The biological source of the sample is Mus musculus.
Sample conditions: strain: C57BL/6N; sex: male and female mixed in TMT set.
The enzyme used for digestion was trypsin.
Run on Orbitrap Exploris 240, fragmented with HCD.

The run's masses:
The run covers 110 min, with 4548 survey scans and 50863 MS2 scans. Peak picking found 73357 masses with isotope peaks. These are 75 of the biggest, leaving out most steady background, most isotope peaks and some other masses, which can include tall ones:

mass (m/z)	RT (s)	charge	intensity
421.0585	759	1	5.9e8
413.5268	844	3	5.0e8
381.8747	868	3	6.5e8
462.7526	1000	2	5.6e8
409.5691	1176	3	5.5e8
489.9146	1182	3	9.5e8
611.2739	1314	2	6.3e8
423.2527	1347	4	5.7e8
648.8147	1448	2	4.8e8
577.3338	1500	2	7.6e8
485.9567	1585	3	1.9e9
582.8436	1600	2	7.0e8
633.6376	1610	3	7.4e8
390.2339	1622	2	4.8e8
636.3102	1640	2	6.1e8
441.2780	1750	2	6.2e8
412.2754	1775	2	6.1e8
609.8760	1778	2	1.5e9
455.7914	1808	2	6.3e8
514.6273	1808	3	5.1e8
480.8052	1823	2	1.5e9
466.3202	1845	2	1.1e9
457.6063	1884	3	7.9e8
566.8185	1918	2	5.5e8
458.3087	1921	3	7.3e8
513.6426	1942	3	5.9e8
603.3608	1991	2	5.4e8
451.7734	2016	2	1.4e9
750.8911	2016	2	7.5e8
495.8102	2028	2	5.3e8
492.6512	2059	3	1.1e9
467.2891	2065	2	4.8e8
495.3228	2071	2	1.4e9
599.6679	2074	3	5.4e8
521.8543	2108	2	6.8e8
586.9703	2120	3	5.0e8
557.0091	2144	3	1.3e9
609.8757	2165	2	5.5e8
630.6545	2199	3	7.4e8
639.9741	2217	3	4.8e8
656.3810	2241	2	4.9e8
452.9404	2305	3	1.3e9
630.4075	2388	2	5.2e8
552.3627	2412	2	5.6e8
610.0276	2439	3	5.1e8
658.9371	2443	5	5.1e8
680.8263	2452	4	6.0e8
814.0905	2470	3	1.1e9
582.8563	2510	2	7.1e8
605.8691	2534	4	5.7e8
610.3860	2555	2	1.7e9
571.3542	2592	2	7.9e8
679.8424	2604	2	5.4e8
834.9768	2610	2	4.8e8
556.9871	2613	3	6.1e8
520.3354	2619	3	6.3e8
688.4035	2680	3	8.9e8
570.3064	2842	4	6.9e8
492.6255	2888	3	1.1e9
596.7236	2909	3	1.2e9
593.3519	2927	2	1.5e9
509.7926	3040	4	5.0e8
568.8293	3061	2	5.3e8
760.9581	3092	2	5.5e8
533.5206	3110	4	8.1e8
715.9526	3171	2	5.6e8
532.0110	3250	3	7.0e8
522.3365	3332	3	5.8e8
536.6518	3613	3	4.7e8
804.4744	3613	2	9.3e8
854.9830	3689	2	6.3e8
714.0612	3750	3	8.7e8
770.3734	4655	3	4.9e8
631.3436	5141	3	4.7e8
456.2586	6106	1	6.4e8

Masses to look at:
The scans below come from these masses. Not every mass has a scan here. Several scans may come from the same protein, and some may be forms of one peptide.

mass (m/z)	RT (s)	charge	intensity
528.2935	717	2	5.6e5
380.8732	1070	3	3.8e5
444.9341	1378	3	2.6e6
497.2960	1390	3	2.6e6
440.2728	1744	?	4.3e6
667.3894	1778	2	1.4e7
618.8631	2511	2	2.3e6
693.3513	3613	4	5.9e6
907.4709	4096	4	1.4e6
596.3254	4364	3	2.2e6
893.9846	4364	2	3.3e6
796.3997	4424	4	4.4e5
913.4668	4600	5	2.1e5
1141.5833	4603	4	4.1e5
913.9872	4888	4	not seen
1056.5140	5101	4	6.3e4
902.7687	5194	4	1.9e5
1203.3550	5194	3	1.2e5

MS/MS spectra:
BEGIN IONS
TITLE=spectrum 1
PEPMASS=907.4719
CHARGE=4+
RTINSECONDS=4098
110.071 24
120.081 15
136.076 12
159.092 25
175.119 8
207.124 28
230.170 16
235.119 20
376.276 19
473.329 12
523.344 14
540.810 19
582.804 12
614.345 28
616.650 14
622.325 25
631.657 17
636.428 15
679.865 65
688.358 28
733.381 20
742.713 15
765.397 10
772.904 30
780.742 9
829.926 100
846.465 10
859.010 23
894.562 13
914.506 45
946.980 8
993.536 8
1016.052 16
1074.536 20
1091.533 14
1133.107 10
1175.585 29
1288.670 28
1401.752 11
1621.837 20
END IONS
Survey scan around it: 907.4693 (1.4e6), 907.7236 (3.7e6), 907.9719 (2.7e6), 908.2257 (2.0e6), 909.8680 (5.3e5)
Rank 1: (tmt)-SK(tmt)NYEFMWNPHLGYILTC(cam)PSNLGTGLR (99%)
Annotated peaks: 110.071 (imm H), 120.081 (imm F), 136.076 (imm Y), 159.092 (imm W), 175.119 (y1+), 207.124 (int(PH-CO)), 230.170 (cleaved tag), 235.119 (int(PH)), 540.810 (b5++), 614.345 (b6++), 631.657 (b11+++), 679.865 (b7++), 688.358 (b13+++), 742.713 (b14+++), 772.904 (b8++), 829.926 (b9++), 914.506 (y9+), 946.980 (b11++), 1074.536 (y10+), 1175.585 (y11+), 1288.670 (y12+), 1401.752 (y13+), 1621.837 (y15+)

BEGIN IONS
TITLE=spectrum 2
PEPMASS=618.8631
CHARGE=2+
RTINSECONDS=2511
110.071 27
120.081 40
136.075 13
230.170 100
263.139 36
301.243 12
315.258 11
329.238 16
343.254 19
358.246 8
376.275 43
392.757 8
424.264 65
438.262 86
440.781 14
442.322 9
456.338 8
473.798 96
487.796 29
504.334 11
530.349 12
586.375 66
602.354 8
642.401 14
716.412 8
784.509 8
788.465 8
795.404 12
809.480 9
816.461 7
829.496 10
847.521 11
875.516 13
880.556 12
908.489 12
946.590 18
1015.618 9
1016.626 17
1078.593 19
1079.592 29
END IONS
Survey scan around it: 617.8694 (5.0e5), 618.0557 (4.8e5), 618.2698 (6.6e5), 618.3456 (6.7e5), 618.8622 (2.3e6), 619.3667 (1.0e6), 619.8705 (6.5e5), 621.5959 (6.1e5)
Rank 1: (tmt)-VIC(cam)MGAK(tmt) (90%)
Annotated peaks: 230.170 (cleaved tag), 301.243 (a1+), 329.238 (b1+), 376.275 (y1+), 442.322 (b2+), 504.334 (y3+), 602.354 (b3+), 795.404 (y5+), 908.489 (y6+)

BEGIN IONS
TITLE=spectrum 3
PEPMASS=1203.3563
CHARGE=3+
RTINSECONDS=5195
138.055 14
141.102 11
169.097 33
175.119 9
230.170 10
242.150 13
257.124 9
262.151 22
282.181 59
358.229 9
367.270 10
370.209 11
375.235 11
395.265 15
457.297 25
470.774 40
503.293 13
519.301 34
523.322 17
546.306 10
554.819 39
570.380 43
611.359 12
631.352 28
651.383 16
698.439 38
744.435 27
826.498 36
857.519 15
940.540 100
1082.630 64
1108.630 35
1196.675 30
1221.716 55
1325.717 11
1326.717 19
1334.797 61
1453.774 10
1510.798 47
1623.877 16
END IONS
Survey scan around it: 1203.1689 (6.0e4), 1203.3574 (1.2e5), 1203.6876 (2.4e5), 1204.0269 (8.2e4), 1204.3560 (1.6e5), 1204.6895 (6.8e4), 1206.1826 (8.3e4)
Rank 1: (tmt)-QVIQQNPALLPALLQQLGQENPQLLQQISR (99%)
Annotated peaks: 141.102 (int(PA-CO)), 169.097 (int(PA)), 175.119 (y1+), 230.170 (cleaved tag), 242.150 (int(IQ)), 257.124 (int(QQ)), 262.151 (y2+), 282.181 (int(PAL)), 358.229 (b1+), 370.209 (int(IQQ)), 375.235 (y3+), 395.265 (int(PALL)), 457.297 (b2+), 503.293 (y4+), 523.322 (int(PALLQ)), 570.380 (b3+), 631.352 (y5+), 651.383 (int(PALLQQ)), 698.439 (b4+), 744.435 (y6+), 826.498 (b5+), 857.519 (y7+), 940.540 (b6+), 1082.630 (y9+), 1108.630 (b8+), 1196.675 (y10+), 1221.716 (b9+), 1325.717 (y11+), 1334.797 (b10+), 1453.774 (y12+), 1510.798 (y13+), 1623.877 (y14+)

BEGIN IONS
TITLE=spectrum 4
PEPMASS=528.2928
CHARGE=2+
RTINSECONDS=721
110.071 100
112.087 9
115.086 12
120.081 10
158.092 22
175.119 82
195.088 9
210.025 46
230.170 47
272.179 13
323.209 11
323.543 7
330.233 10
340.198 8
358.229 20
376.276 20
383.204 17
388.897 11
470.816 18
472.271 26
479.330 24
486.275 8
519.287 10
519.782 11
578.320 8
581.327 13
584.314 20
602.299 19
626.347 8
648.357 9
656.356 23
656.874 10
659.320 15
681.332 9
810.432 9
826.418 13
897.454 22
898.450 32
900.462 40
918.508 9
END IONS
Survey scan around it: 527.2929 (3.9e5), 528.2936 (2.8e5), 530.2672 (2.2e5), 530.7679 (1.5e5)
Rank 1: (tmt)-QNPSPGAR (99%)
Annotated peaks: 112.087 (imm R-NH3), 158.092 (y1-NH3+), 175.119 (y1+), 230.170 (cleaved tag), 330.233 (a1+), 358.229 (b1+), 383.204 (y4-NH3+), 472.271 (b2+), 519.287 (precursor-H2O++), 519.782 (precursor-NH3++), 584.314 (y6+), 656.356 (b4+), 681.332 (y7-NH3+), 810.432 (b6+)

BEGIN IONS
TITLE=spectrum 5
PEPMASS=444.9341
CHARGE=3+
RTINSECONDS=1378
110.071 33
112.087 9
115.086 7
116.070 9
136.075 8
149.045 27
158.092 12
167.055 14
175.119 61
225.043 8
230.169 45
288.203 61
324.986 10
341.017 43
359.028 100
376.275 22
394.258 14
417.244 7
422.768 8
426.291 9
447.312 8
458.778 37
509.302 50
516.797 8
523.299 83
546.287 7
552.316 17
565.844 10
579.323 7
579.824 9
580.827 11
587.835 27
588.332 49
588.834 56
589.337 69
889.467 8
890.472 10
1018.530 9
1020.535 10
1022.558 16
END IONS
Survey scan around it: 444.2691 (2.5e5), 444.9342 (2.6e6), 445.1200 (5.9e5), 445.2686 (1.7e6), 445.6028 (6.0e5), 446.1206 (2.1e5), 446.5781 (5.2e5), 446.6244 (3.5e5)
Rank 1: (tmt)-AK(tmt)EEELR (98%)
Annotated peaks: 112.087 (imm R-NH3), 158.092 (y1-NH3+), 175.119 (y1+), 230.169 (cleaved tag), 288.203 (y2+), 394.258 (b3++), 417.244 (y3+), 458.778 (b4++), 516.797 (y6++), 523.299 (b5++), 546.287 (y4+)

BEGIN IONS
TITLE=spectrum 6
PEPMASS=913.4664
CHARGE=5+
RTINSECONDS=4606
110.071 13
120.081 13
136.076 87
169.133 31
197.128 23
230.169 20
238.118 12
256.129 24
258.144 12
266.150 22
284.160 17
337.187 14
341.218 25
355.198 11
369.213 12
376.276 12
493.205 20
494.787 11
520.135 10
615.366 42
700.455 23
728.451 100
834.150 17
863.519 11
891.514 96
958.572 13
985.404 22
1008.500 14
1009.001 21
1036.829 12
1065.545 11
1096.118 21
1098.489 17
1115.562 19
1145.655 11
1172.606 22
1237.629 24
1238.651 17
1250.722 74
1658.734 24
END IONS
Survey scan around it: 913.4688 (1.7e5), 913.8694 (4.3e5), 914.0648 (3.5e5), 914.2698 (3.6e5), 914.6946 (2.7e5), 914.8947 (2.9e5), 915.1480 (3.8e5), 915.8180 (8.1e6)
Rank 1: (tmt)-ALSGGLYPVSAVLC(cam)DDEIMLTIK(tmt)PGEHGSTYGGNPLGC(cam)R (60%)
Annotated peaks: 110.071 (imm H), 136.076 (imm Y), 169.133 (int(PV-CO)), 197.128 (int(PV)), 230.169 (cleaved tag), 258.144 (int(LSG)), 266.150 (int(PVS-H2O)), 284.160 (int(PVS)), 355.198 (int(PVSA)), 520.135 (int(C(cam)DDE)), 615.366 (b5+), 700.455 (a6+), 728.451 (b6+), 863.519 (a7+), 891.514 (b7+), 1008.500 (y17++), 1009.001 (y17++ iso1), 1115.562 (y19++), 1237.629 (y21++), 1658.734 (y16+)

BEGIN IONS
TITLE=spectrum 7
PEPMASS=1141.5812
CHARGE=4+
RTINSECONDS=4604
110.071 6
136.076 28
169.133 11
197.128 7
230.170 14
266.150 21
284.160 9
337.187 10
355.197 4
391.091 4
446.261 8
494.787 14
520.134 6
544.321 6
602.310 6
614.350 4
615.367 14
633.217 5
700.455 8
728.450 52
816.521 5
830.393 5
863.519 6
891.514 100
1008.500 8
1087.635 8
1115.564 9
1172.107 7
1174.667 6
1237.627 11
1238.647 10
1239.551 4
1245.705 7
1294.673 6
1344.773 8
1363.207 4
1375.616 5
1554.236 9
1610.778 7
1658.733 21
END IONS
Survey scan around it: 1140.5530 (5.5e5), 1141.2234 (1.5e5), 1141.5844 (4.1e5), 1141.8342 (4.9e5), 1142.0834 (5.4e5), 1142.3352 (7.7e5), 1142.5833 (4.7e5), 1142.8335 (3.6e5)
Rank 1: (tmt)-ALSGGLYPVSAVLC(cam)DDEIMLTIK(tmt)PGEHGSTYGGNPLGC(cam)R (90%)
Annotated peaks: 110.071 (imm H), 136.076 (imm Y), 169.133 (int(PV-CO)), 197.128 (int(PV)), 230.170 (cleaved tag), 266.150 (int(PVS-H2O)), 284.160 (int(PVS)), 355.197 (int(PVSA)), 391.091 (int(C(cam)DD)), 520.134 (int(C(cam)DDE)), 602.310 (y5+), 615.367 (b5+), 700.455 (a6+), 728.450 (b6+), 830.393 (y8+), 863.519 (a7+), 891.514 (b7+), 1008.500 (y17++), 1087.635 (b9+), 1115.564 (y19++), 1172.107 (y20++), 1174.667 (b10+), 1237.627 (y21++), 1245.705 (b11+), 1344.773 (b12+), 1375.616 (y13+), 1658.733 (y16+)

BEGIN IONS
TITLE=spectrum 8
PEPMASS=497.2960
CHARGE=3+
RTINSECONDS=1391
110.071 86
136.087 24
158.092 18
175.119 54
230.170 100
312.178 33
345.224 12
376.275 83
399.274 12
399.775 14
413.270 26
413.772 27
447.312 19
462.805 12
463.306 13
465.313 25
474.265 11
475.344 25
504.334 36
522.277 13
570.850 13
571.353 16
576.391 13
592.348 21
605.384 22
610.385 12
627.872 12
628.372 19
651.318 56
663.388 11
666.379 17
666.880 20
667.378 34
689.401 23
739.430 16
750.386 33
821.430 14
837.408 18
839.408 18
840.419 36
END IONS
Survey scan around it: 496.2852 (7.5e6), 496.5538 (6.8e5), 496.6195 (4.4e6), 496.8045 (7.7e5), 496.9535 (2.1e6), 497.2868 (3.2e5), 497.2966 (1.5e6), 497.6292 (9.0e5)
Rank 1: (tmt)-RLQEETGAK(tmt) (99%)
Annotated peaks: 230.170 (cleaved tag), 376.275 (y1+), 447.312 (y2+), 504.334 (y3+), 605.384 (y4+), 610.385 (b3-NH3+), 739.430 (b4-NH3+)

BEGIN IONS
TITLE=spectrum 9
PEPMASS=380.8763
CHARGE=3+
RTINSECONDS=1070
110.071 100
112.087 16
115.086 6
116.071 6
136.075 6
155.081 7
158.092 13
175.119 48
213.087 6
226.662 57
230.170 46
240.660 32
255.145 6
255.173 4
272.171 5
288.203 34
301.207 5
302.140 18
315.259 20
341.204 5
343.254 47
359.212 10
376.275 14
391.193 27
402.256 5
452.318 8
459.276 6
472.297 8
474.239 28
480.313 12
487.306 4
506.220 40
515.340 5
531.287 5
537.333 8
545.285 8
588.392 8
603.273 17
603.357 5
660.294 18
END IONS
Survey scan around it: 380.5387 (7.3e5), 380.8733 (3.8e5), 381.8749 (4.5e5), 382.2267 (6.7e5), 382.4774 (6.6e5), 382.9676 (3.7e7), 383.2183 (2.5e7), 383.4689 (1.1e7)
Rank 1: (tmt)-AASHC(cam)LPR (85%); else (tmt)-LHGPDSER with an M+1 precursor (5%)
Annotated peaks, assuming the first: 110.071 (imm H), 112.087 (imm R-NH3), 158.092 (y1-NH3+), 175.119 (y1+), 230.170 (cleaved tag), 255.145 (y2-NH3+), 272.171 (y2+), 301.207 (b1+), 459.276 (b3+), 545.285 (y4+)

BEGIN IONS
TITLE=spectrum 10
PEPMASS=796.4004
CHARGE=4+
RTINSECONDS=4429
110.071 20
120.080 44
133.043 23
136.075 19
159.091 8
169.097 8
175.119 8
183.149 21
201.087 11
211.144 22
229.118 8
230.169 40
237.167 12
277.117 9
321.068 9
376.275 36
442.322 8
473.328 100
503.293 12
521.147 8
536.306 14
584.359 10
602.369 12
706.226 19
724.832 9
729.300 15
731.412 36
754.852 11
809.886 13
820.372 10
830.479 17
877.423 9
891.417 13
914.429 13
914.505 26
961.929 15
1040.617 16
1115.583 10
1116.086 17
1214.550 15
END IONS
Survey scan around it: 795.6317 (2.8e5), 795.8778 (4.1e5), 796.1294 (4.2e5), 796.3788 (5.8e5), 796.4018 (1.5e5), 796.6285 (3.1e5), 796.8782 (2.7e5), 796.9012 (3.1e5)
Against scan 1, this peptide measures about 444.29 Da lighter. Recurring here: that scan's y1+ and y9+. Shifted by that mass, divided by the ion's charge: that scan's b11++ to 724.832 (b9++ here).
Rank 1: (tmt)-NYEFMWNPHLGYILTC(cam)PSNLGTGLR (90%)
Annotated peaks: 110.071 (imm H), 120.080 (imm F), 133.043 (imm C(cam)), 136.075 (imm Y), 159.091 (imm W), 175.119 (y1+), 230.169 (cleaved tag), 503.293 (y5+), 724.832 (b9++), 809.886 (b11++), 891.417 (b12++), 914.429 (b5+), 914.505 (y9+), 1214.550 (b7+)

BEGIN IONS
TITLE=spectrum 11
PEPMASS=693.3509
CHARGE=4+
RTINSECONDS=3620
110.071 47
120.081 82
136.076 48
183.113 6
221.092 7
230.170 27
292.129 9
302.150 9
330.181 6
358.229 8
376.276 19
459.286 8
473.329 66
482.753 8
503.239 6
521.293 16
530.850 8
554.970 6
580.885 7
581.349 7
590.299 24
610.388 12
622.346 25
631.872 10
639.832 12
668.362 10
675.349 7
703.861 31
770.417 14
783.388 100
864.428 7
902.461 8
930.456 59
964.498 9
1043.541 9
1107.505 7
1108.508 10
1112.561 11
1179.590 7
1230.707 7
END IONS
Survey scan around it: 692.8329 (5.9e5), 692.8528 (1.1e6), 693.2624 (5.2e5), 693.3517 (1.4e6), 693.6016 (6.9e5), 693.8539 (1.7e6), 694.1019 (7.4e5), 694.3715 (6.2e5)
Rank 1: (tmt)-QYFDFLSAYGAVSQGHC(cam)HPK(tmt) (99%)
Annotated peaks: 110.071 (imm H), 120.081 (imm F), 136.076 (imm Y), 221.092 (int(YG)), 230.170 (cleaved tag), 292.129 (int(AYG)), 358.229 (b1+), 376.276 (y1+), 473.329 (y2+), 482.753 (y6++), 521.293 (b2+), 590.299 (y8++), 610.388 (y3+), 639.832 (y9++), 668.362 (b3+), 675.349 (y10++), 703.861 (y11++), 770.417 (y4+), 783.388 (b4+), 864.428 (y14++), 902.461 (a5+), 930.456 (b5+), 964.498 (y6+), 1043.541 (b6+), 1112.561 (b7-H2O+), 1179.590 (y8+)

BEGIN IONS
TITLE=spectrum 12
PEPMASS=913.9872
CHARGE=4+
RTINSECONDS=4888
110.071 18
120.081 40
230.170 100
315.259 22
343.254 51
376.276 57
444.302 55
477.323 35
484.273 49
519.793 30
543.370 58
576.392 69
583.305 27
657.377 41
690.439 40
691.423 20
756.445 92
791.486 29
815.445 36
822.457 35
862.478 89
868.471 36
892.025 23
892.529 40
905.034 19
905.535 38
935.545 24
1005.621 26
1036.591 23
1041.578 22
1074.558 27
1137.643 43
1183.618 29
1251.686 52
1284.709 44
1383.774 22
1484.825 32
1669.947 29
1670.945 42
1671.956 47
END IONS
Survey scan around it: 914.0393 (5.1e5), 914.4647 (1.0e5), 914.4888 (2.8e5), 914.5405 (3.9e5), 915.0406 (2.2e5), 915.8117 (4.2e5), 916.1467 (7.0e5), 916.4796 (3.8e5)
Rank 1: (tmt)-ALQDPNVAAFMVEPIQGEAGVIVPDPGYLTGVR (60%)
Annotated peaks: 120.081 (imm F), 230.170 (cleaved tag), 657.377 (b4+), 862.478 (y8+), 868.471 (b6+), 1074.558 (y10+)
Likely also present: (tmt)-LTVFTTLMDVTK(tmt), charge 2, m/z 914.04; its peaks: 376.276 (y1+), 444.302 (b2+), 477.323 (y2+), 543.370 (b3+), 576.392 (y3+), 690.439 (b4+), 691.423 (y4+), 791.486 (b5+), 822.457 (y5+), 892.529 (b6+), 935.545 (y6+), 1005.621 (b7+), 1036.591 (y7+), 1137.643 (y8+), 1251.686 (b9+), 1284.709 (y9+), 1383.774 (y10+), 1484.825 (y11+)

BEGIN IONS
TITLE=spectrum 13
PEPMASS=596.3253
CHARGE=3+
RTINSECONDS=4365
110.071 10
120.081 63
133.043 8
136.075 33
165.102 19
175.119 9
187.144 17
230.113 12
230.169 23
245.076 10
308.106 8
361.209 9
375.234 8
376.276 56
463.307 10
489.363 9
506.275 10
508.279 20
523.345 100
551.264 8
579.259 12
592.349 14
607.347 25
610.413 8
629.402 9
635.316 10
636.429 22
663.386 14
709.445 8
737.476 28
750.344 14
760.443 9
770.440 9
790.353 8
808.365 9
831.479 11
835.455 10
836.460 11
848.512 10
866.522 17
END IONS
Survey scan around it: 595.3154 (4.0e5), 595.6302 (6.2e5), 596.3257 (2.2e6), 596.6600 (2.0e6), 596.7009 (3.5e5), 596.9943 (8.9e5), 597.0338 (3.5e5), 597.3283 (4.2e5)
Rank 1: FC(cam)TGLTQIETLFK(tmt) (99%)
Annotated peaks: 120.081 (imm F), 133.043 (imm C(cam)), 230.113 (int(TQ)), 230.169 (cleaved tag), 308.106 (b2+), 376.276 (y1+), 523.345 (y2+), 551.264 (a5+), 579.259 (b5+), 636.429 (y3+), 737.476 (y4+), 790.353 (b7-H2O+), 808.365 (b7+), 848.512 (y5-H2O+), 866.522 (y5+)

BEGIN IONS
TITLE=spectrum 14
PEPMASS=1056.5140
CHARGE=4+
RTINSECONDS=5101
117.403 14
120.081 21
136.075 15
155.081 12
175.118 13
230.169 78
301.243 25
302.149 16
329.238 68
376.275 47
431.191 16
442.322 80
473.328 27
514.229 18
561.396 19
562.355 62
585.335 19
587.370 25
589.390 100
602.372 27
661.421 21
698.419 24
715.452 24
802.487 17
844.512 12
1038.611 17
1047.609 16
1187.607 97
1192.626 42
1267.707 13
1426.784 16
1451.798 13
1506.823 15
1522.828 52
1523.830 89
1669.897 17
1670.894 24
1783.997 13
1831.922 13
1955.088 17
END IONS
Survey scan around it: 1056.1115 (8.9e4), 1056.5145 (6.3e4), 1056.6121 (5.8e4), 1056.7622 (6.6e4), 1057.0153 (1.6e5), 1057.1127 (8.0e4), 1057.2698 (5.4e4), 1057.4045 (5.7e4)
Rank 1: (tmt)-TLSAISSSTDPTSYDGFGPFMPGFETIPYNDLPALER (90%)
Annotated peaks: 120.081 (imm F), 136.075 (imm Y), 175.118 (y1+), 230.169 (cleaved tag), 302.149 (int(FGP)), 431.191 (int(PGFE)), 585.335 (y5+), 602.372 (b4+), 698.419 (y6+), 715.452 (b5+), 802.487 (b6+), 1187.607 (y10+), 1192.626 (b10+), 1831.922 (y16+)

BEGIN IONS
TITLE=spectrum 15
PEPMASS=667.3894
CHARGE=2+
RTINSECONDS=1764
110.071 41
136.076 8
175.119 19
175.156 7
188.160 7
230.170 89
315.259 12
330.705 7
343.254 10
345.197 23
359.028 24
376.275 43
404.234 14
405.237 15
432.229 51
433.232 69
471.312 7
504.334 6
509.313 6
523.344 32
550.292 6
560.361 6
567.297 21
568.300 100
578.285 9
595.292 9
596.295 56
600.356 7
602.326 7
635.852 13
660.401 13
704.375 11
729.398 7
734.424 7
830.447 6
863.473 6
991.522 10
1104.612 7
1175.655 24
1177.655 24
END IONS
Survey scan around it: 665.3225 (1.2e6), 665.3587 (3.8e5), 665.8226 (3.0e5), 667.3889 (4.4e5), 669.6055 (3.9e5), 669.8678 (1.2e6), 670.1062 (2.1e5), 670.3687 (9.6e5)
Rank 1: (tmt)-LQEETGAK(tmt) (99%)
Annotated peaks: 230.170 (cleaved tag), 315.259 (a1+), 343.254 (b1+), 376.275 (y1+), 471.312 (b2+), 504.334 (y3+), 600.356 (b3+), 729.398 (b4+), 734.424 (y5+), 830.447 (b5+), 863.473 (y6+), 991.522 (y7+)

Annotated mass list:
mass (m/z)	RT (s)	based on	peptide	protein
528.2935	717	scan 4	(tmt)-QNPSPGAR	Jph1
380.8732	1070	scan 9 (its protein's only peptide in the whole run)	(tmt)-AASHC(cam)LPR	P2rx4 (rests on one peptide)
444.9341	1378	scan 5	(tmt)-AK(tmt)EEELR	Khdrbs1 (or a close relative)
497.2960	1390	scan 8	(tmt)-RLQEETGAK(tmt)	Khdrbs1 (or a close relative)
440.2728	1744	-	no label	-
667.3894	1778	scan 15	(tmt)-LQEETGAK(tmt)	Khdrbs1 (or a close relative)
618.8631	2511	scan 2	(tmt)-VIC(cam)MGAK(tmt)	Ggct
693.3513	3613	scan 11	(tmt)-QYFDFLSAYGAVSQGHC(cam)HPK(tmt)	Oat
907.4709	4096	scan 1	(tmt)-SK(tmt)NYEFMWNPHLGYILTC(cam)PSNLGTGLR	Ckb
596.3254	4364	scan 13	FC(cam)TGLTQIETLFK(tmt)	Ckb
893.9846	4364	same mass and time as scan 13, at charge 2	FC(cam)TGLTQIETLFK(tmt)	Ckb
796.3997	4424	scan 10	(tmt)-NYEFMWNPHLGYILTC(cam)PSNLGTGLR	Ckb
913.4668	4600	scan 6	(tmt)-ALSGGLYPVSAVLC(cam)DDEIMLTIK(tmt)PGEHGSTYGGNPLGC(cam)R (uncertain)	Oat, if the peptide is right
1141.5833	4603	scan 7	(tmt)-ALSGGLYPVSAVLC(cam)DDEIMLTIK(tmt)PGEHGSTYGGNPLGC(cam)R	Oat
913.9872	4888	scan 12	(tmt)-ALQDPNVAAFMVEPIQGEAGVIVPDPGYLTGVR (uncertain)	Oat, if the peptide is right
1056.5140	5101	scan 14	(tmt)-TLSAISSSTDPTSYDGFGPFMPGFETIPYNDLPALER	Oat
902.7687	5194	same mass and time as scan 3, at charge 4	(tmt)-QVIQQNPALLPALLQQLGQENPQLLQQISR	Rad23a
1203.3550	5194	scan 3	(tmt)-QVIQQNPALLPALLQQLGQENPQLLQQISR	Rad23a

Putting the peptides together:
- Scans 1, 10 and 13: 3 peptides of Creatine kinase B-type (Ckb, Q04447). These scans cover residues 253-292 of its 381 residues.
- Scans 5, 8 and 15: 3 peptides of KH domain-containing, RNA-binding, signal transduction-associated protein 1 (Khdrbs1, Q60749). These scans cover residues 186-194 and 207-213 of its 443 residues. Each could also come from a close relative.
- Scans 7, 11 and 14: 3 peptides of Ornithine aminotransferase, mitochondrial (Oat, P29758). These scans cover residues 77-96, 181-217 and 293-331 of its 439 residues. Scans 6 and 12 may belong here too.